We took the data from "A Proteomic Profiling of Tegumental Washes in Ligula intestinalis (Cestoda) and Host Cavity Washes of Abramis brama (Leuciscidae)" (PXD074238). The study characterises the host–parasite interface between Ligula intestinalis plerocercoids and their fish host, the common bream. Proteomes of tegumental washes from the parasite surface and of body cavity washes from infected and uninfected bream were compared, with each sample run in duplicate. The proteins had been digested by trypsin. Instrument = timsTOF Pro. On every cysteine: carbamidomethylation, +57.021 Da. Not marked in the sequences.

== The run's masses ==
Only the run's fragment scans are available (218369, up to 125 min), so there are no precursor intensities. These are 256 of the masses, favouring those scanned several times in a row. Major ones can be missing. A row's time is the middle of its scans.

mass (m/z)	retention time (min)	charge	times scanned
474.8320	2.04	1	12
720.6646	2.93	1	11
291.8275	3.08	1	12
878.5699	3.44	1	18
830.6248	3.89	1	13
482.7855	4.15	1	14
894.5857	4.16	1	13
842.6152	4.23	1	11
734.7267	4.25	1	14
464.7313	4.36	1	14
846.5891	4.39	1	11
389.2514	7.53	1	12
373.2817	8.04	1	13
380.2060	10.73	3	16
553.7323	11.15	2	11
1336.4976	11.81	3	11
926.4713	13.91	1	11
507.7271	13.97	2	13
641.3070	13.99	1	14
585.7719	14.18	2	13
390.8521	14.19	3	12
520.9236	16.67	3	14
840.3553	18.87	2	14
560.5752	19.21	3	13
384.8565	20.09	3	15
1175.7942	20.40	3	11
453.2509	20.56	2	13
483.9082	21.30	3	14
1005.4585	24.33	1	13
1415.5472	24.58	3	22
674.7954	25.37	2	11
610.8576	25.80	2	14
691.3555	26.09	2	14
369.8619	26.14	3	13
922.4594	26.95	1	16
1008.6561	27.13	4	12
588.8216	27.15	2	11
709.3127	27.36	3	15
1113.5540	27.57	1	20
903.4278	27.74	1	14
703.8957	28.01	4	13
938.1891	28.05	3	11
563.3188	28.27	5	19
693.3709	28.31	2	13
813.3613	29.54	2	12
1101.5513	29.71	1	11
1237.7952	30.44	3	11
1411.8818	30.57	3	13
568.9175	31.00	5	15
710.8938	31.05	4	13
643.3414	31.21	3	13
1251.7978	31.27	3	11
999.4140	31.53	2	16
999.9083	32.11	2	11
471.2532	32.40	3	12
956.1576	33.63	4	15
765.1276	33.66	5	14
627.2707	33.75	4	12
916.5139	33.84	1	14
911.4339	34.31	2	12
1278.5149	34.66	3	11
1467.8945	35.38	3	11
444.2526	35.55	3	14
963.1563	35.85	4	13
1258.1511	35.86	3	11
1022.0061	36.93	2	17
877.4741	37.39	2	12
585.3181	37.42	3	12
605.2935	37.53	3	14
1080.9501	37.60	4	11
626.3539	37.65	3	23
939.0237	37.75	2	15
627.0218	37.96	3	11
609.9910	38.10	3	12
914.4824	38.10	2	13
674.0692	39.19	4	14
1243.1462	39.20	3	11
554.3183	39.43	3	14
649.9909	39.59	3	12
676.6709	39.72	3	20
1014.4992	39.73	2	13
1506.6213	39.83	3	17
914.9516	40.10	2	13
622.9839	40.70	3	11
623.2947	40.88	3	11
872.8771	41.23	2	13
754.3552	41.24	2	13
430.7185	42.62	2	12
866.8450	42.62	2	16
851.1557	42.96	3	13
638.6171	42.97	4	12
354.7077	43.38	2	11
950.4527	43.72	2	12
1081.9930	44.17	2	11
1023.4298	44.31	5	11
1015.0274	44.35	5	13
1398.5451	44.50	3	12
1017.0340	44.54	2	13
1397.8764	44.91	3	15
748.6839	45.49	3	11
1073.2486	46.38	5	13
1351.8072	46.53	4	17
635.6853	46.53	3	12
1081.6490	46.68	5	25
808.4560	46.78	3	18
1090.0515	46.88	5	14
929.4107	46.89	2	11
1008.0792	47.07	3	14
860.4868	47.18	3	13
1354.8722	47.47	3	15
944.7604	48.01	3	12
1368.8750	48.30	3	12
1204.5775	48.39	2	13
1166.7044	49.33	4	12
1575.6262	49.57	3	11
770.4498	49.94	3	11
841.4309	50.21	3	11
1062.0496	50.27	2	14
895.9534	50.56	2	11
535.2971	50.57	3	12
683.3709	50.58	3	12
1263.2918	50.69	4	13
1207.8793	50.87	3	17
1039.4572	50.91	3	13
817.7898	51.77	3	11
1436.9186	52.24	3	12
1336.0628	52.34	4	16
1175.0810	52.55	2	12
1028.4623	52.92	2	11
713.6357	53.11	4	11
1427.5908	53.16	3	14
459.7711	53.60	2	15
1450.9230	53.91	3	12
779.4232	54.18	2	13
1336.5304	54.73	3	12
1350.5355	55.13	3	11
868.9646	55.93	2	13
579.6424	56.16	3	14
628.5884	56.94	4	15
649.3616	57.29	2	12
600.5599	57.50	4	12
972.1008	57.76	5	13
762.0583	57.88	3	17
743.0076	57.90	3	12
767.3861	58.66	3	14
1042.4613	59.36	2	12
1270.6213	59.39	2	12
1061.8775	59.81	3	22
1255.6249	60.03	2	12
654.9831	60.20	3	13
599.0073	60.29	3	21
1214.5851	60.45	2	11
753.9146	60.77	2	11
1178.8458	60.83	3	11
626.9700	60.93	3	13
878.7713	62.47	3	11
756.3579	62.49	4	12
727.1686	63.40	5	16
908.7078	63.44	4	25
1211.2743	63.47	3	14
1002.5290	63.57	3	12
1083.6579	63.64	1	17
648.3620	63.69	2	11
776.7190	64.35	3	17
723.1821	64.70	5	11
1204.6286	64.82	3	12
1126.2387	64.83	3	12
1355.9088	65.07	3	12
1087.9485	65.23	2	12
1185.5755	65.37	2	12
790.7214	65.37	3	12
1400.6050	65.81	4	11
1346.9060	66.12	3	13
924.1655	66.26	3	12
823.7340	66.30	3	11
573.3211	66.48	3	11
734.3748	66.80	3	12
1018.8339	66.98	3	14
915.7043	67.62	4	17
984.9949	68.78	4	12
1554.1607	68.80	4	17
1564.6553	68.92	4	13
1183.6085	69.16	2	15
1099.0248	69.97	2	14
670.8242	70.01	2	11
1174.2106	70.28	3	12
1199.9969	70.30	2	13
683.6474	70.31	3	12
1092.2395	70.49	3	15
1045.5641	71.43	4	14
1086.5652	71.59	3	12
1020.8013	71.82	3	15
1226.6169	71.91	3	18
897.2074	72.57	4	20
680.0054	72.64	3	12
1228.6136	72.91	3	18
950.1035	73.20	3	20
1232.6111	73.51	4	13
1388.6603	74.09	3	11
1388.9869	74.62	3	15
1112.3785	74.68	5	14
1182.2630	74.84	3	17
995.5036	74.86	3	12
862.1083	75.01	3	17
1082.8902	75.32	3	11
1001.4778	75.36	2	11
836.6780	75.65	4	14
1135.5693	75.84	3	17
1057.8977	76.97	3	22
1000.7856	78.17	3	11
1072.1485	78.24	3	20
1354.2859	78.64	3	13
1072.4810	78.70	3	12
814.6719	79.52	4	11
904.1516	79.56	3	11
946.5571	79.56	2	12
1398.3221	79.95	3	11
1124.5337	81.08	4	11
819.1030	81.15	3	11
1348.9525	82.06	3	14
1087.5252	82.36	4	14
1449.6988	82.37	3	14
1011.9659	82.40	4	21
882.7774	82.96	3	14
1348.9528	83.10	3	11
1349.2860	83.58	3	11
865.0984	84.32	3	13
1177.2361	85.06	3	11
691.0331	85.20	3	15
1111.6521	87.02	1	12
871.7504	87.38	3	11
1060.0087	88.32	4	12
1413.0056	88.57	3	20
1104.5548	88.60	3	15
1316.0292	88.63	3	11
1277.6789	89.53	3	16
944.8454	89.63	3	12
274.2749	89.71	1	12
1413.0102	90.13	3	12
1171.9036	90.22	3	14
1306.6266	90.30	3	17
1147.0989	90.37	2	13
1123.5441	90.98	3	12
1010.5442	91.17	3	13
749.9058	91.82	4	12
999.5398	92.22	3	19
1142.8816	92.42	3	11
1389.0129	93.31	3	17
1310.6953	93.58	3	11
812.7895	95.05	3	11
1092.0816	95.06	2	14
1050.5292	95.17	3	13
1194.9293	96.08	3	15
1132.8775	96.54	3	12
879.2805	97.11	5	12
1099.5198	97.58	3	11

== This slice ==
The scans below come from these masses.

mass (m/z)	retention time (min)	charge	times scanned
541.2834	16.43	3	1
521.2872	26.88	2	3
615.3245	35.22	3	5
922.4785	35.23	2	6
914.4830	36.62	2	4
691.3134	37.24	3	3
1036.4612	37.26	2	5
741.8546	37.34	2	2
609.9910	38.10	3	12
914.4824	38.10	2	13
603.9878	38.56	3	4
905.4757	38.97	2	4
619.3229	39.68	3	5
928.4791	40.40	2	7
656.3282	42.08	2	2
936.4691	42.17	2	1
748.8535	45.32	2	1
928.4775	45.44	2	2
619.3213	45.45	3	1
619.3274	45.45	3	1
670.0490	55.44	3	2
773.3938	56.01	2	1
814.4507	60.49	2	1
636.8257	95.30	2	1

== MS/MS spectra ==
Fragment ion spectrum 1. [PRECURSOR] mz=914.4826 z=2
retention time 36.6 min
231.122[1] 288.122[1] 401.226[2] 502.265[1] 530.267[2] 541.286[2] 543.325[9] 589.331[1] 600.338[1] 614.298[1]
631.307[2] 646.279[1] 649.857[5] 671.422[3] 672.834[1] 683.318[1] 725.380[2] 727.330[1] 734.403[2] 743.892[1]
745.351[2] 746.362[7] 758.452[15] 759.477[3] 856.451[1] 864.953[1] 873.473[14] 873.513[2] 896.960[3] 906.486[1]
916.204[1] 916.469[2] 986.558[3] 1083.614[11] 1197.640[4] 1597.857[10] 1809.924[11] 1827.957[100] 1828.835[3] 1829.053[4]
Sequence: VMLGETNPIDSKPGTIR 99%
Fragment assignments:
288.122	internal-GET
401.226	b4+
530.267	b5+
543.325	y5+
631.307	b6+
649.857	y12++
671.422	y6+
745.351	b7+
758.452	y7+
856.451	y8-NH3+
864.953	y16++
873.473	y8+
986.558	y9+
1083.614	y10+
1197.640	y11+
1597.857	y15+
1827.957	parent+

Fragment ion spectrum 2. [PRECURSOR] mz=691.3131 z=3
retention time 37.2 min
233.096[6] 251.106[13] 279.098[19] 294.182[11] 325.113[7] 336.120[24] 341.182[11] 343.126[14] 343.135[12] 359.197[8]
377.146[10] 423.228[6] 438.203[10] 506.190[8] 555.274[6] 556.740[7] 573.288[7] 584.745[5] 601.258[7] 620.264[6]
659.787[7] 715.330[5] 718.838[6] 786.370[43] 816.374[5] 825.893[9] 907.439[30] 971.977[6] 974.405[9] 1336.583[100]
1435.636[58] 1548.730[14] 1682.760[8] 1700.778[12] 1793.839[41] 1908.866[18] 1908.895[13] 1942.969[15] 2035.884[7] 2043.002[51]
Sequence: unassigned

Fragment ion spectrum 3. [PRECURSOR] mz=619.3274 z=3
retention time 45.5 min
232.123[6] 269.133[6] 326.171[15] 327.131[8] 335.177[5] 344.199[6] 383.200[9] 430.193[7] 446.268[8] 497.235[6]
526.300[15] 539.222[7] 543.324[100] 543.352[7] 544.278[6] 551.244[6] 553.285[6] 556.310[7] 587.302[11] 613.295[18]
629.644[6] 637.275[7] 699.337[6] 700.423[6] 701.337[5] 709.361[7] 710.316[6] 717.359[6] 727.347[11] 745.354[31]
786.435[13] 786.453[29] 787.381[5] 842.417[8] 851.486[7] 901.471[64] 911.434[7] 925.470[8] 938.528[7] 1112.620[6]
Sequence: VMLGETNPIDSK[+27.9949]PGTIR 40%; else something unlisted 60%
Fragment assignments:
326.171	internal-PID
344.199	b3+
446.268	y4+
526.300	y5-NH3+
543.324	y5+
556.310	y10++
613.295	b6-H2O+
717.359	a7+
727.347	b7-H2O+
745.354	b7+
786.453	y7+
842.417	b8+
901.471	y8+

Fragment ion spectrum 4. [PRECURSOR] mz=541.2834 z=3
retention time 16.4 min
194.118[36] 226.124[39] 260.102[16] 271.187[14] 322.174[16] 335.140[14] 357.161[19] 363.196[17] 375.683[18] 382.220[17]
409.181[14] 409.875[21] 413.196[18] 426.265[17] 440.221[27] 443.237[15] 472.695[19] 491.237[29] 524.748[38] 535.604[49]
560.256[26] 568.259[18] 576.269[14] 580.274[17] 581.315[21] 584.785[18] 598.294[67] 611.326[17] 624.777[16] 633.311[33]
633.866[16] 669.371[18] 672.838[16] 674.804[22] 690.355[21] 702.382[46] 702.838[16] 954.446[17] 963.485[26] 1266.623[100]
Sequence: DKLPNSQLQHQDAK 90%
Fragment assignments:
440.221	b8-NH3++
535.604	parent-NH3+++
576.269	y10-NH3++
580.274	y5-H2O+
581.315	b10++
584.785	y10++
598.294	y5+
633.311	y11++
702.838	b12++

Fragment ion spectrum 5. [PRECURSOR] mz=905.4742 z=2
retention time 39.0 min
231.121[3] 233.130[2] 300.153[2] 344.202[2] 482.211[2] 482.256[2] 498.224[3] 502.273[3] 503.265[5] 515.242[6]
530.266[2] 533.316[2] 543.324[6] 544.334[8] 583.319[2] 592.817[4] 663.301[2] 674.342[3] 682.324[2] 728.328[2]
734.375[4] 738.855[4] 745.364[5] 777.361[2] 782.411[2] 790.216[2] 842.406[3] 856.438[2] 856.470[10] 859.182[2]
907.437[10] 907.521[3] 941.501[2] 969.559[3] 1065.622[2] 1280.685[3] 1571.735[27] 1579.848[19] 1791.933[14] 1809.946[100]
Sequence: VMLGETNPID[-18.0106]SKPGTIR 25%; else VMLGETNPIDS[-18.0106]KPGTIR 10%; else something unlisted 65%
The site of the modification is ambiguous.
Fragment assignments, taking the likeliest candidate:
344.202	b3+
502.273	a5+
530.266	b5+
533.316	y10++
543.324	y5+
674.342	b13-NH3++
728.328	b7-NH3+
745.364	b7+
842.406	b8+
1065.622	y10+
1280.685	y12+
1579.848	y15+

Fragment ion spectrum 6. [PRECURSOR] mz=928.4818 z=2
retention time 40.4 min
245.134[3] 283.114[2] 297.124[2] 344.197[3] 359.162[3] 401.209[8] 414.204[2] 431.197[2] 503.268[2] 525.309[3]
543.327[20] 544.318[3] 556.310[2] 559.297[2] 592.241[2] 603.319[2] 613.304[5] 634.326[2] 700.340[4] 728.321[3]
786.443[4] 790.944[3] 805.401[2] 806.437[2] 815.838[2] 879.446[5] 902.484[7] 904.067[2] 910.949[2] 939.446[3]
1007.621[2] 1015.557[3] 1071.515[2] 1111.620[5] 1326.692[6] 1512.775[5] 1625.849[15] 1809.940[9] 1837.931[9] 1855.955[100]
Sequence: VMLGETNPIDSK[+27.9949]PGTIR 20%; else VMLGETNPIDS[+27.9949]KPGTIR 15%; else something unlisted 65%
The site of the modification is ambiguous.
Fragment assignments, taking the likeliest candidate:
344.197	b3+
431.197	internal-MLGE
525.309	y5-H2O+
543.327	y5+
556.310	y10++
613.304	b6-H2O+
728.321	b7-NH3+
786.443	y7+
1111.620	y10+
1326.692	y12+
1512.775	y14+
1625.849	y15+
1855.955	parent+

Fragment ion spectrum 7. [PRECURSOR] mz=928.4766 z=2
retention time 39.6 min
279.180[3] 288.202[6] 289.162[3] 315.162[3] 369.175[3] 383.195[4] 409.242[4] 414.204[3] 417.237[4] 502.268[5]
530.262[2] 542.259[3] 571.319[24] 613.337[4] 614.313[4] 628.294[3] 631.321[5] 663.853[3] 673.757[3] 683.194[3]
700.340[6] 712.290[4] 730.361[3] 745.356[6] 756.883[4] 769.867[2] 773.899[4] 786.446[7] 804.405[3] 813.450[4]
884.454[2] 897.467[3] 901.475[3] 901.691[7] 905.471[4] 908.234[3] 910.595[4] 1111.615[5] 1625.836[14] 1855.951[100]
Relative to scan 1, the neutral mass is about 27.99 Da heavier. The peaks in common include scan 1's b5+, b6+ and b7+. Shifted by that mass, divided by the ion's charge: that scan's y5+ to 571.319, y7+ to 786.446, y8+ to 901.475, y10+ to 1111.615, y12++ to 663.853.
Sequence: VMLGETNPIDSKPGT[+27.9949]IR 85%; else something unlisted 15%
Fragment assignments:
288.202	y2+
502.268	a5+
530.262	b5+
571.319	y5+
613.337	y11++
631.321	b6+
663.853	y12++
745.356	b7+
756.883	y14++
786.446	y7+
884.454	y8-NH3+
901.475	y8+
1111.615	y10+
1625.836	y15+
1855.951	parent+

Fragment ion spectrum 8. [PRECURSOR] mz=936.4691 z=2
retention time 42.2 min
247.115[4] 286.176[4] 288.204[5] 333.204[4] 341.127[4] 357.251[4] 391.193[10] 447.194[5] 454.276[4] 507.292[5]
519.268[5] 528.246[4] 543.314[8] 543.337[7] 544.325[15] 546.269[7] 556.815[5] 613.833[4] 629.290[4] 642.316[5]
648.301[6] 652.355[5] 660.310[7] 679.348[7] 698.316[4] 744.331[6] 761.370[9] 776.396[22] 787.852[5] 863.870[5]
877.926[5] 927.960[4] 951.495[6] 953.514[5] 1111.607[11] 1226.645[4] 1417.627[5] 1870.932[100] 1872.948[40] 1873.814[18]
Sequence: VM[+15.9949]LGETNPIDS[+27.9949]KPGTIR 20%; else VM[+15.9949]LGETNPIDSKPGT[+27.9949]IR 10%; else something unlisted 70%
The site of the modification is ambiguous.
Fragment assignments, taking the likeliest candidate:
247.115	b2+
288.204	y2+
528.246	b5-H2O+
546.269	b5+
629.290	b6-H2O+
744.331	b7-NH3+
877.926	y16-H2O++
927.960	parent-NH3++
1111.607	y10+

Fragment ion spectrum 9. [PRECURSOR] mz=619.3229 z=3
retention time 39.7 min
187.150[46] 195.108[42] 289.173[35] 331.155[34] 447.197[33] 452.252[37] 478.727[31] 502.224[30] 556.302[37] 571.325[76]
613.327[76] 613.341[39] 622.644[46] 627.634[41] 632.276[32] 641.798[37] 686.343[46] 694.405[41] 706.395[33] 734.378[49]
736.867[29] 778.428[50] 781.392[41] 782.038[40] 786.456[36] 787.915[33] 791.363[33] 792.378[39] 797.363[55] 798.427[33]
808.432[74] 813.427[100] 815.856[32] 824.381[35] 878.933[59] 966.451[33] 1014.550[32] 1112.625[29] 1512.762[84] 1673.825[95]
The same neutral mass as scan 7, in a different charge state and at about the same time. Shared peaks include that scan's y5+, y7+ and y11++.
Sequence: VMLGETNPIDSKPGT[+27.9949]IR 80%; else something unlisted 20%
Fragment assignments:
556.302	y10++
571.325	y5+
613.327	y11++
786.456	y7+
813.427	y15++
824.381	b8-H2O+
878.933	y16++
1014.550	y9+
1512.762	y14+

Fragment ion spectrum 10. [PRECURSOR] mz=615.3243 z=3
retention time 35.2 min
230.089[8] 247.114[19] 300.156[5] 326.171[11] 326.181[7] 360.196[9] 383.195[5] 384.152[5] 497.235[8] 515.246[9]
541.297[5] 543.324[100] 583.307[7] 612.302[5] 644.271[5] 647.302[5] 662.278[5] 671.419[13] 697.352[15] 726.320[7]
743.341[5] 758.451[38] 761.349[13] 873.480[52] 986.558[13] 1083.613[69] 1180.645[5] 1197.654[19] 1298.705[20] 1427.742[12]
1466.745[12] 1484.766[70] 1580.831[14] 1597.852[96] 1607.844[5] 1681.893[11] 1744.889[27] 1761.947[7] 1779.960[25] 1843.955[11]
Relative to scan 1, the neutral mass is about 16.00 Da heavier. Recurring here: scan 1's y5+, y6+, y7+, y8+, y9+, y10+, y11+ and y15+. Shifted by that mass: scan 1's b6+ to 647.302, b7+ to 761.349.
Sequence: VM[+15.9949]LGETNPIDSKPGTIR 99%
Fragment assignments:
247.114	b2+
300.156	internal-LGE
326.171	internal-PID
360.196	b3+
541.297	internal-PIDSK
543.324	y5+
583.307	b6-CH4SO+
647.302	b6+
671.419	y6+
697.352	b7-CH4SO+
743.341	b7-H2O+
758.451	y7+
761.349	b7+
873.480	y8+
986.558	y9+
1083.613	y10+
1197.654	y11+
1298.705	y12+
1427.742	y13+
1466.745	y14-H2O+
1484.766	y14+
1580.831	y15-NH3+
1597.852	y15+
1744.889	y16+
1843.955	parent+

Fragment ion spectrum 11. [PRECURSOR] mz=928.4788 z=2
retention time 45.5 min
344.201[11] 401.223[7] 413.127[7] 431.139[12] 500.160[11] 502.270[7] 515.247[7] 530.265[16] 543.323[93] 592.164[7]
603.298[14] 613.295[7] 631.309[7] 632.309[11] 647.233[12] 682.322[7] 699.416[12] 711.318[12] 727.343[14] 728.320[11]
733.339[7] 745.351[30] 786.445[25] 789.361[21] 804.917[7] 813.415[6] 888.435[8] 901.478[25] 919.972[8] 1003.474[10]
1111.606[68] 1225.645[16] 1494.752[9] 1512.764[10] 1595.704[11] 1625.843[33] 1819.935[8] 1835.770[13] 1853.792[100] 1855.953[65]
The same precursor as scan 7, but 6 min later. A modification may sit on another residue here, which would move the fragments between the two sites. Shared peaks include scan 7's b5+, b6+, b7+, y7+, y8+, y10+ and y15+.
Sequence: VMLGETNPIDSK[+27.9949]PGTIR 85%; else something unlisted 15%
Fragment assignments:
344.201	b3+
401.223	b4+
502.270	a5+
530.265	b5+
543.323	y5+
613.295	b6-H2O+
631.309	b6+
699.416	y6+
727.343	b7-H2O+
728.320	b7-NH3+
745.351	b7+
786.445	y7+
804.917	y15-NH3++
813.415	y15++
901.478	y8+
919.972	parent-NH3++
1111.606	y10+
1225.645	y11+
1494.752	y14-H2O+
1512.764	y14+
1625.843	y15+
1855.953	parent+

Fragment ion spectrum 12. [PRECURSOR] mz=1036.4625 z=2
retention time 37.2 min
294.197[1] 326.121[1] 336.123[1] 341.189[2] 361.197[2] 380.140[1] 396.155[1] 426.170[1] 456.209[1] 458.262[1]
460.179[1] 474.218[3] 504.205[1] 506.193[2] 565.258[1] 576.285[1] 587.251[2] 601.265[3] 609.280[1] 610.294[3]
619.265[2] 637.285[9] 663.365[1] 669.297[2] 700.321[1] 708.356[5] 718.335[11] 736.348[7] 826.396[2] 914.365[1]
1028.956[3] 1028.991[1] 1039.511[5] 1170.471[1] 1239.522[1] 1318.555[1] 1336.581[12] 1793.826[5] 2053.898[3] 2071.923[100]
Sequence: no reliable match

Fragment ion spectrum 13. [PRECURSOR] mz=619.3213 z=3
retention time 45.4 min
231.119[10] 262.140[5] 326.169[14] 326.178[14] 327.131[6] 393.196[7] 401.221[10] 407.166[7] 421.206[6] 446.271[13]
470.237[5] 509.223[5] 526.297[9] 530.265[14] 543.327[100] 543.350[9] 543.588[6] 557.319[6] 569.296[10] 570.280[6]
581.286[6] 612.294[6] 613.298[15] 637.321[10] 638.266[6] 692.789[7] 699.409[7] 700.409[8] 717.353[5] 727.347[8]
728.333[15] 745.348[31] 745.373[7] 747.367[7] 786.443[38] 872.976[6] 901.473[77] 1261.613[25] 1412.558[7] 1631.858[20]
Same neutral mass as scan 11, at another charge and at about the same time. Shared peaks include that scan's b4+, b5+, b7+, y5+, y6+, y7+ and y8+.
Sequence: VMLGETNPIDSK[+27.9949]PGTIR 90%
Fragment assignments:
231.119	b2+
326.169	internal-PID
401.221	b4+
446.271	y4+
526.297	y5-NH3+
530.265	b5+
543.327	y5+
569.296	internal-PIDSK[+27.9949]
613.298	b6-H2O+
699.409	y6+
727.347	b7-H2O+
728.333	b7-NH3+
745.348	b7+
786.443	y7+
901.473	y8+

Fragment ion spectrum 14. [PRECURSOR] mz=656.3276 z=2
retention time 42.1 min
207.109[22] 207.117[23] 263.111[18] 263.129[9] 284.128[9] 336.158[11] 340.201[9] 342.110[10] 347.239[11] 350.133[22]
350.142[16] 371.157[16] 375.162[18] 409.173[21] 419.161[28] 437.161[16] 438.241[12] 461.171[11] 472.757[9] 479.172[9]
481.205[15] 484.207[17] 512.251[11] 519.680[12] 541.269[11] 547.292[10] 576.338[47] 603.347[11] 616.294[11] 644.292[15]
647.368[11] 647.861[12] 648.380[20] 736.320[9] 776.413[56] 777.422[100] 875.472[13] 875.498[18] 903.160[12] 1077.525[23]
Sequence: unassigned

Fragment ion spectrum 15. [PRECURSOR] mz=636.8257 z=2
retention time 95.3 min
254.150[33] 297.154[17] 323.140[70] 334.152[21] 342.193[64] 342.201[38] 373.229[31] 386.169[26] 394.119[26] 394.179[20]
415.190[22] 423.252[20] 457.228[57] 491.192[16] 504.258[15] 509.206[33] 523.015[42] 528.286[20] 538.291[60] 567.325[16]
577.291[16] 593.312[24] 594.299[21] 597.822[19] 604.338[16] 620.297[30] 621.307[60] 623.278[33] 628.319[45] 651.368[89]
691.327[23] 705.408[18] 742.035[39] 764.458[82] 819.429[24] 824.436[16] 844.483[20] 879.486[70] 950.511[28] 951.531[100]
Sequence: [+27.9949]-FFADLLDYIK 80%; else something unlisted 20%
Fragment assignments:
323.140	b2+
342.201	internal-DLL
394.179	b3+
457.228	internal-DLLD
491.192	b4-H2O+
509.206	b4+
538.291	y4+
628.319	parent-NH3++
651.368	y5+
764.458	y6+
879.486	y7+
950.511	y8+

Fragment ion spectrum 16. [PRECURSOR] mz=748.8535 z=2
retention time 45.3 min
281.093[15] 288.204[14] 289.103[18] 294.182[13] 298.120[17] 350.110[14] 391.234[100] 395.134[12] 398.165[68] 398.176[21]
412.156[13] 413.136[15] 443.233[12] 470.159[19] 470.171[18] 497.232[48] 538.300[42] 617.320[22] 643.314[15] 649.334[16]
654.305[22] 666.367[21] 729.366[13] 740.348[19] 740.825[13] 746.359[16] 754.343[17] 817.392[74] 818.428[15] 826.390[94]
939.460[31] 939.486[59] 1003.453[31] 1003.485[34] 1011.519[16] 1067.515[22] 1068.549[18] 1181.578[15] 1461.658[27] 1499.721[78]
Sequence: GGNSNGALCQFPFK 99%
Fragment assignments:
294.182	y2+
298.120	b4-H2O+
391.234	y3+
412.156	b5-H2O+
413.136	b5-NH3+
470.159	b6-NH3+
538.300	y4+
649.334	y5-NH3+
666.367	y5+
740.348	parent-NH3++
826.390	y6+
939.486	y7+
1067.515	y9+
1181.578	y10+

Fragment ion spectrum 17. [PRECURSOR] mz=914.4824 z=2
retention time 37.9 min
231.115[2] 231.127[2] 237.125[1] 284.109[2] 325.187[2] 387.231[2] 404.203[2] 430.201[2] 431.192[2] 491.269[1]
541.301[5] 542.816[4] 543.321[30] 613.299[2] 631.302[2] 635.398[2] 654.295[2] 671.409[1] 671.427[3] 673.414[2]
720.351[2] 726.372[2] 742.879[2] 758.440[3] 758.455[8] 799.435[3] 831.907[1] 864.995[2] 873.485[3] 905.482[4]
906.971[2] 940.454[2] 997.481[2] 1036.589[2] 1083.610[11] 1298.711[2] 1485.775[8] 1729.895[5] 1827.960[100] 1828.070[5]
The same precursor as scan 1. The peaks in common include that scan's b6+, y5+, y6+, y7+, y8+ and y10+.
Sequence: VMLGETNPIDSKPGTIR 99%
Fragment assignments:
231.115	b2+
325.187	internal-NPI
431.192	internal-MLGE
543.321	y5+
613.299	b6-H2O+
631.302	b6+
671.427	y6+
720.351	b14++
742.879	y14++
758.455	y7+
799.435	y15++
873.485	y8+
905.482	parent-H2O++
1083.610	y10+
1298.711	y12+
1827.960	parent+

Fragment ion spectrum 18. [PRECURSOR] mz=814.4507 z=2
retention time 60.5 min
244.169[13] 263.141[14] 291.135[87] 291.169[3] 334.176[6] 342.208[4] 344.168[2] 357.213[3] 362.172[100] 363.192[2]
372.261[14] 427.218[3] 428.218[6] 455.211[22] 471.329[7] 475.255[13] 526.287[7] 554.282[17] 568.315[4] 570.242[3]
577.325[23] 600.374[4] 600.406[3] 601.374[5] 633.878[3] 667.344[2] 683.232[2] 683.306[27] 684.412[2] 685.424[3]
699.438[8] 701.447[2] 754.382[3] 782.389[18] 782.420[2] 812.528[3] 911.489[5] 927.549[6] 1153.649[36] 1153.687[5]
Sequence: [+27.9949]-VYALPEDLVEVKPK 85%; else something unlisted 15%
Fragment assignments:
244.169	y2+
263.141	a2+
291.135	b2+
334.176	a3+
357.213	internal-EVK
362.172	b3+
372.261	y3+
455.211	internal-LPED
471.329	y4+
475.255	b4+
554.282	internal-PEDLV
568.315	y10-H2O++
577.325	y10++
600.374	y5+
633.878	y11++
699.438	y6+
812.528	y7+
927.549	y8+
1153.649	y10+

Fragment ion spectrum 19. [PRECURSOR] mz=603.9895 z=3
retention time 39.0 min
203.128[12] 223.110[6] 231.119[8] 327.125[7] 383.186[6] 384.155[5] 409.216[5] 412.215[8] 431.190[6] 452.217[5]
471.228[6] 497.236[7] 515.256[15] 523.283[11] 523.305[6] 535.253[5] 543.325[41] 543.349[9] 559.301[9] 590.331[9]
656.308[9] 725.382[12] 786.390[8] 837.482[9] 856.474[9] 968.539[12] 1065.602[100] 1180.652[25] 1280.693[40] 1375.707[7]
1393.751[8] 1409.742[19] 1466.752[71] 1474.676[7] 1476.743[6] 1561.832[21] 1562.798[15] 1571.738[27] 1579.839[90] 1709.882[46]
Against scan 17, the neutral mass is about 18.00 Da lighter. Shared peaks include that scan's b2+ and y5+. Shifted by that mass: scan 17's y10+ to 1065.602, y12+ to 1280.693.
Sequence: VMLGETNPID[-18.0106]SKPGTIR 60%; else VMLGETNPIDS[-18.0106]KPGTIR 30%
The site of the modification is ambiguous.
Fragment assignments, taking the likeliest candidate:
231.119	b2+
523.283	internal-PID[-18.0106]SK
543.325	y5+
590.331	y11++
725.382	y14-NH3++
968.539	y9+
1065.602	y10+
1280.693	y12+
1409.742	y13+
1466.752	y14+
1561.832	y15-H2O+
1562.798	y15-NH3+
1579.839	y15+

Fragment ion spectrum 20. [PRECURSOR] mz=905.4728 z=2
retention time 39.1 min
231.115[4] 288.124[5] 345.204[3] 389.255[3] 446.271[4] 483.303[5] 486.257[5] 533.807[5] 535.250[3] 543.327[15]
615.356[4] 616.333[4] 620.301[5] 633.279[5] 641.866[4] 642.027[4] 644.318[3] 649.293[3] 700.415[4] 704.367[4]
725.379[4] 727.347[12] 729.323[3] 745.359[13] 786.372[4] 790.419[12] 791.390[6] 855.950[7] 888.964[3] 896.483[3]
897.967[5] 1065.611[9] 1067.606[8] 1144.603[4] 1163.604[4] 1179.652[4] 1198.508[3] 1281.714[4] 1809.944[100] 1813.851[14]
Sequence: VMLGETNPID[-18.0106]SKPGTIR 25%; else VMLGETNPIDS[-18.0106]KPGTIR 10%; else something unlisted 65%
The site of the modification is ambiguous.
Fragment assignments, taking the likeliest candidate:
231.115	b2+
389.255	y3+
446.271	y4+
543.327	y5+
725.379	y14-NH3++
727.347	b7-H2O+
745.359	b7+
855.950	y16++
896.483	parent-H2O++
1065.611	y10+
1179.652	y11+

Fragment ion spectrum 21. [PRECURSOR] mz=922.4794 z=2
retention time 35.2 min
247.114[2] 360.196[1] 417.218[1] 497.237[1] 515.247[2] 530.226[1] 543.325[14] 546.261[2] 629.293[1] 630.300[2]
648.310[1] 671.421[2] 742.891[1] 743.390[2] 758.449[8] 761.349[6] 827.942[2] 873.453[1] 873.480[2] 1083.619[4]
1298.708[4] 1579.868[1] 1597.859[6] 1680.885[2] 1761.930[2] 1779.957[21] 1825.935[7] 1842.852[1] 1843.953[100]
The same neutral mass as scan 10, at another charge and at about the same time. The peaks in common include scan 10's b7+, y5+, y6+, y7+, y8+, y10+, y12+ and y15+.
Sequence: VM[+15.9949]LGETNPIDSKPGTIR 99%
Fragment assignments:
247.114	b2+
360.196	b3+
417.218	b4+
543.325	y5+
546.261	b5+
629.293	b6-H2O+
671.421	y6+
742.891	y14++
743.390	y14++ M+1
758.449	y7+
761.349	b7+
873.480	y8+
1083.619	y10+
1298.708	y12+
1597.859	y15+
1680.885	y16-CH4SO+
1843.953	parent+

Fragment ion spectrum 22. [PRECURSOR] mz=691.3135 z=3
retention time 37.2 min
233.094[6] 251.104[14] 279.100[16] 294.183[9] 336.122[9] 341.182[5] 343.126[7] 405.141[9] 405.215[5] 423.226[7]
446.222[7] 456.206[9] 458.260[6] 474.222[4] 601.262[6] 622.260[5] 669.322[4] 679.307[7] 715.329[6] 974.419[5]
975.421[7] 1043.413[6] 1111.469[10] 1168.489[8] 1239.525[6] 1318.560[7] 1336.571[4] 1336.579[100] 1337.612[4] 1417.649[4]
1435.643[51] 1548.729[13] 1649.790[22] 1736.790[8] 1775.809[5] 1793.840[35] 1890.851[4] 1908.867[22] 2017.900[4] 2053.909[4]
Sequence: not identified

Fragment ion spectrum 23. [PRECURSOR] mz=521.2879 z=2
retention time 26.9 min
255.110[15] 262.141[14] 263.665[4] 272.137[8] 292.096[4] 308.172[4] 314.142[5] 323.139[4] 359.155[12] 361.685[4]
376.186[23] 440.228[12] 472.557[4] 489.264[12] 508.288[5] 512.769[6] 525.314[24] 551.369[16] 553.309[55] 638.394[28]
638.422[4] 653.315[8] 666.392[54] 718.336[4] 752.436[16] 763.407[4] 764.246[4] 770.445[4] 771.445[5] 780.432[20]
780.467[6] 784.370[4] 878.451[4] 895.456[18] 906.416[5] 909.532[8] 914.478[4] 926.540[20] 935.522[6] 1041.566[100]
Sequence: DRPALINDK 99%
Fragment assignments:
255.110	b2-NH3+
262.141	y2+
272.137	b2+
359.155	y3-NH3+
376.186	y3+
440.228	b4+
489.264	y4+
512.769	parent-NH3++
525.314	a5+
553.309	b5+
666.392	b6+
752.436	y7-H2O+
763.407	b7-NH3+
770.445	y7+
780.432	b7+
878.451	b8-NH3+
895.456	b8+
909.532	y8-NH3+
926.540	y8+
1041.566	parent+

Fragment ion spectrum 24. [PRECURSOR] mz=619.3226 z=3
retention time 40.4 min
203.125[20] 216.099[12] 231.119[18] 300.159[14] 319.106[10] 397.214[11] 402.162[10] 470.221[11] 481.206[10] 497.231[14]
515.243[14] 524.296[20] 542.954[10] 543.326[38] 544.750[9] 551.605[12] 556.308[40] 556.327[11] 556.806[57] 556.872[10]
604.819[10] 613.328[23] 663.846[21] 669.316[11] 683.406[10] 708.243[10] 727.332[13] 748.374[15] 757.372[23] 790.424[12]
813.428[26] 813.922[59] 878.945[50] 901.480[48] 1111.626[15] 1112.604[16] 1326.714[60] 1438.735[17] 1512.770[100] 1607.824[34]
Same neutral mass as scan 11, in a different charge state, but 5 min earlier. A modification may sit on another residue here, which would move the fragments between the two sites. The peaks in common include that scan's y5+, y8+, y10+, y14+ and y15++.
Sequence: VMLGETNPIDS[+27.9949]KPGTIR 90%
Fragment assignments:
203.125	a2+
216.099	internal-TN
231.119	b2+
300.159	internal-LGE
402.162	internal-GETN
543.326	y5+
556.308	y10++
604.819	y11-NH3++
613.328	y11++
663.846	y12++
727.332	b7-H2O+
748.374	y14-NH3++
813.428	y15++
878.945	y16++
901.480	y8+
1111.626	y10+
1326.714	y12+
1438.735	y13-NH3+
1512.770	y14+
1607.824	y15-H2O+

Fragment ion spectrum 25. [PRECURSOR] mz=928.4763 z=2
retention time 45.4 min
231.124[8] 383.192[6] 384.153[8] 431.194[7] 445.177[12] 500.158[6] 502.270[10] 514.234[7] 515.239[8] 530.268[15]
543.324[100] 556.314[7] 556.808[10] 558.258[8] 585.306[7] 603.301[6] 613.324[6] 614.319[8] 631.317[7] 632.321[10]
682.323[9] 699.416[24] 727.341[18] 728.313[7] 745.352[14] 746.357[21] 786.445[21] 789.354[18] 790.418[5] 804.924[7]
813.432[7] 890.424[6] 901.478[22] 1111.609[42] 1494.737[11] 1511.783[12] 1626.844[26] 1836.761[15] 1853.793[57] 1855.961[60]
Same precursor as scan 7, but 6 min later. A modification may sit on another residue here, which would move the fragments between the two sites. The peaks in common include scan 7's b5+, b6+, b7+, y7+, y8+, y10+ and y11++.
Sequence: VMLGETNPIDSK[+27.9949]PGTIR 50%; else VMLGETNPIDS[+27.9949]KPGTIR 35%; else something unlisted 15%
The site of the modification is ambiguous.
Fragment assignments, taking the likeliest candidate:
431.194	internal-MLGE
502.270	a5+
530.268	b5+
543.324	y5+
556.314	y10++
613.324	y11++
631.317	b6+
699.416	y6+
727.341	b7-H2O+
745.352	b7+
786.445	y7+
804.924	y15-NH3++
813.432	y15++
901.478	y8+
1111.609	y10+
1494.737	y14-H2O+
1855.961	parent+

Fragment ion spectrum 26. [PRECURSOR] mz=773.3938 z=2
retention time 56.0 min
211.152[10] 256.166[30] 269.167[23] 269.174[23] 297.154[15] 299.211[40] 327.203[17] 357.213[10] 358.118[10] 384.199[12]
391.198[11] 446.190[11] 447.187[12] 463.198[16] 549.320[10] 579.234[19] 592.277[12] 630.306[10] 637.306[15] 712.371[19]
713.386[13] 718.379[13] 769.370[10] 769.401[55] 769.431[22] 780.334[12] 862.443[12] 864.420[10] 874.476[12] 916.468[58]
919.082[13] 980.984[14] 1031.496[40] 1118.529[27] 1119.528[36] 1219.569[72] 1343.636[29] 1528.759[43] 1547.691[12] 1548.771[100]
Sequence: LAAATSDFGYNLFR 99%
Fragment assignments:
256.166	b3+
299.211	a4+
327.203	b4+
391.198	internal-YNL
549.320	y4+
630.306	b7+
769.401	y6+
916.468	y7+
1031.496	y8+
1118.529	y9+
1119.528	y9+ M+1
1219.569	y10+
1343.636	y12-H2O+

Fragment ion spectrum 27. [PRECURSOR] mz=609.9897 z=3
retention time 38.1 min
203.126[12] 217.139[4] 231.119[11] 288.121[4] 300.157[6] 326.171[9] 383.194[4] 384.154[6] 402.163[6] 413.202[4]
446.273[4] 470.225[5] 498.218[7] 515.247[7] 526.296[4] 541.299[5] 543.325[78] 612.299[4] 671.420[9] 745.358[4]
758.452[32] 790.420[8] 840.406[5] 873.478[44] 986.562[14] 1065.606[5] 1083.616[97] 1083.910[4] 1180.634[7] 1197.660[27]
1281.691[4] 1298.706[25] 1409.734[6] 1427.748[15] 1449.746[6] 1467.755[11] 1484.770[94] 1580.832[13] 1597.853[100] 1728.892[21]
The same neutral mass as scan 17, at another charge and at about the same time. The peaks in common include that scan's b2+, y5+, y6+, y7+, y8+, y10+ and y12+.
Sequence: VMLGETNPIDSKPGTIR 99%
Fragment assignments:
231.119	b2+
288.121	internal-GET
300.157	internal-LGE
326.171	internal-PID
402.163	internal-GETN
413.202	internal-PIDS
446.273	y4+
526.296	y5-NH3+
541.299	internal-PIDSK
543.325	y5+
671.420	y6+
745.358	b7+
758.452	y7+
790.420	y15-H2O++
873.478	y8+
986.562	y9+
1065.606	y10-H2O+
1083.616	y10+
1180.634	y11-NH3+
1197.660	y11+
1281.691	y12-NH3+
1298.706	y12+
1409.734	y13-H2O+
1427.748	y13+
1467.755	y14-NH3+
1484.770	y14+
1580.832	y15-NH3+
1597.853	y15+
1728.892	y16+

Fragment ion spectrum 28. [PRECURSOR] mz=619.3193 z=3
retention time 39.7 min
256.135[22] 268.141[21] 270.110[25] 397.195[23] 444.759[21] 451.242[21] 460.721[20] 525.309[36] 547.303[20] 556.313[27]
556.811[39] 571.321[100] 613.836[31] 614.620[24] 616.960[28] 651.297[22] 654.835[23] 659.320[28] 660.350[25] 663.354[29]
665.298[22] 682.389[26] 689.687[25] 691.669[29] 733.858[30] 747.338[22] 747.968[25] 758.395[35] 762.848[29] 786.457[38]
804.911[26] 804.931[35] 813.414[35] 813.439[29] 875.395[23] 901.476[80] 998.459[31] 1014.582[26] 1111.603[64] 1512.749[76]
Sequence: VMLGETNPIDSKPGT[+27.9949]IR 35%; else something unlisted 65%
Fragment assignments:
451.242	y8++
547.303	y10-H2O++
556.313	y10++
571.321	y5+
682.389	y6-NH3+
786.457	y7+
804.911	y15-NH3++
813.439	y15++
901.476	y8+
1111.603	y10+
1512.749	y14+

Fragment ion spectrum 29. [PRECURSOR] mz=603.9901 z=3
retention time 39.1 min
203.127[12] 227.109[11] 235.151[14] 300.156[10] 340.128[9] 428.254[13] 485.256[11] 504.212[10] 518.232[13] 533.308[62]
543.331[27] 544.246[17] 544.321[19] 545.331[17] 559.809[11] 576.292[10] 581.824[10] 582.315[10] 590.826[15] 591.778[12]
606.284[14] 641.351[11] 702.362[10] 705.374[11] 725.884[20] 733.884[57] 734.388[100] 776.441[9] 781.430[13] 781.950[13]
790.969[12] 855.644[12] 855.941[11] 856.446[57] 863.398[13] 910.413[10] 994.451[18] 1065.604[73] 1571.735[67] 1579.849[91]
Sequence: VMLGETNPID[-18.0106]SKPGTIR 25%; else VMLGETNPIDS[-18.0106]KPGTIR 10%; else something unlisted 65%
The site of the modification is ambiguous.
Fragment assignments, taking the likeliest candidate:
300.156	internal-LGE
533.308	y10++
543.331	y5+
702.362	b14-H2O++
705.374	y13++
733.884	y14++
734.388	y14++ M+1
781.430	y15-H2O++
855.941	y16++
1065.604	y10+
1579.849	y15+

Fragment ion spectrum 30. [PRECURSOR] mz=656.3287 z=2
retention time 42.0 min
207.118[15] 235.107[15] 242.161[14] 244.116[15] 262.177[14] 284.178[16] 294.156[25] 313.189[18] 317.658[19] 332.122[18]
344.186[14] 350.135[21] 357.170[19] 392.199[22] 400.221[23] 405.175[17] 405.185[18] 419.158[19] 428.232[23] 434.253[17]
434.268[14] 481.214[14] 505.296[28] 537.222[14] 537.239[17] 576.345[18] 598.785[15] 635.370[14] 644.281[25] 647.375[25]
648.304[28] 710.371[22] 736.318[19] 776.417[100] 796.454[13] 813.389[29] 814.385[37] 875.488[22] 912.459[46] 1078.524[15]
Sequence: none found

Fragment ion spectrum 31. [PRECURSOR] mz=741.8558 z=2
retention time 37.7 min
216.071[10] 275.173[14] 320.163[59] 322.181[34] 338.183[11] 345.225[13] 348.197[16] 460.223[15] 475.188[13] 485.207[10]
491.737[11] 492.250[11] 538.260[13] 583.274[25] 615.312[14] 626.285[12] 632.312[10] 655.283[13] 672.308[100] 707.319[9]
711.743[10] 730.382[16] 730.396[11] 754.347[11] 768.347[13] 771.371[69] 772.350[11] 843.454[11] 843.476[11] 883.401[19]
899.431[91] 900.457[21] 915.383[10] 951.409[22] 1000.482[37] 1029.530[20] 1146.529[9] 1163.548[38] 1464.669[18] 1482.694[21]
Sequence: YGVYTQVGNYYR 99%
Fragment assignments:
320.163	b3+
338.183	y2+
491.737	y8-H2O++
655.283	y5-NH3+
672.308	y5+
754.347	y6-NH3+
771.371	y6+
899.431	y7+
1000.482	y8+
1146.529	y9-NH3+
1163.548	y9+
1482.694	parent+

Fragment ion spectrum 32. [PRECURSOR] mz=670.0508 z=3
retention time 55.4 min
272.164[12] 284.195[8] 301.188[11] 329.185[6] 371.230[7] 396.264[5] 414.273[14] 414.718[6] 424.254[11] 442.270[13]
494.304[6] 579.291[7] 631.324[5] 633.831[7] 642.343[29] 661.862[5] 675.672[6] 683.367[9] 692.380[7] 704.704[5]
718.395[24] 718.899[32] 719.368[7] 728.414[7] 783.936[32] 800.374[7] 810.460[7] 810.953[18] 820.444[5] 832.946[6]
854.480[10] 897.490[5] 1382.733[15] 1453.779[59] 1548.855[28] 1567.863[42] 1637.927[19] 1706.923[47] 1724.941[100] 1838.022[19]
Sequence: GLISALAAPVLE[+14.0157]ED[+14.0157]RNRR 10%; else GLISALAAPVLEE[+14.0157]D[+14.0157]RNRR 10%; else GLISALAAPVLE[+14.0157]E[+14.0157]DRNRR 5%; else something unlisted 75%
The site of the modification is ambiguous.
Fragment assignments, taking the likeliest candidate:
284.195	b3+
301.188	y4++
371.230	b4+
414.273	a5+
424.254	b5-H2O+
442.270	b5+
683.367	y11-NH3++
718.395	y12-H2O++
718.899	y12-H2O++ M+1
783.936	y13++
810.460	y14-H2O++
810.953	y14-NH3++
1382.733	y11+
1453.779	y12+
1548.855	y13-H2O+
1637.927	y14+
1706.923	y15-H2O+
1724.941	y15+
1838.022	y16+

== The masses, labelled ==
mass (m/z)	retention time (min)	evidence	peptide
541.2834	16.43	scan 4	DKLPNSQLQHQDAK
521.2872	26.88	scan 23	DRPALINDK
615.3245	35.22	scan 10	VM[+15.9949]LGETNPIDSKPGTIR
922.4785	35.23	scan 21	VM[+15.9949]LGETNPIDSKPGTIR
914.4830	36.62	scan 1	VMLGETNPIDSKPGTIR
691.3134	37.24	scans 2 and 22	not assigned
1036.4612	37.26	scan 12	not assigned
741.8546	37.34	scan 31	YGVYTQVGNYYR
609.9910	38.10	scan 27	VMLGETNPIDSKPGTIR
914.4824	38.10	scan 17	VMLGETNPIDSKPGTIR
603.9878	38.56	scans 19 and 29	VMLGETNPID[-18.0106]SKPGTIR (site uncertain)
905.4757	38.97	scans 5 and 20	VMLGETNPID[-18.0106]SKPGTIR (only a guess)
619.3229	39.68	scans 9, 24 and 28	VMLGETNPIDS[+27.9949]KPGTIR
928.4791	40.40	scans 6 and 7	VMLGETNPIDSKPGT[+27.9949]IR
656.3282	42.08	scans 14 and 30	not assigned
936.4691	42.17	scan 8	VM[+15.9949]LGETNPIDS[+27.9949]KPGTIR (only a guess)
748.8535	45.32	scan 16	GGNSNGALCQFPFK
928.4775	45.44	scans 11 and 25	VMLGETNPIDSK[+27.9949]PGTIR
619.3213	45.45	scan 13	VMLGETNPIDSK[+27.9949]PGTIR
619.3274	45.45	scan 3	VMLGETNPIDSK[+27.9949]PGTIR (only a guess)
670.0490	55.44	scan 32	GLISALAAPVLE[+14.0157]ED[+14.0157]RNRR (only a guess)
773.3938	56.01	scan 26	LAAATSDFGYNLFR
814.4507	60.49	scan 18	[+27.9949]-VYALPEDLVEVKPK
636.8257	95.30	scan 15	[+27.9949]-FFADLLDYIK (uncertain)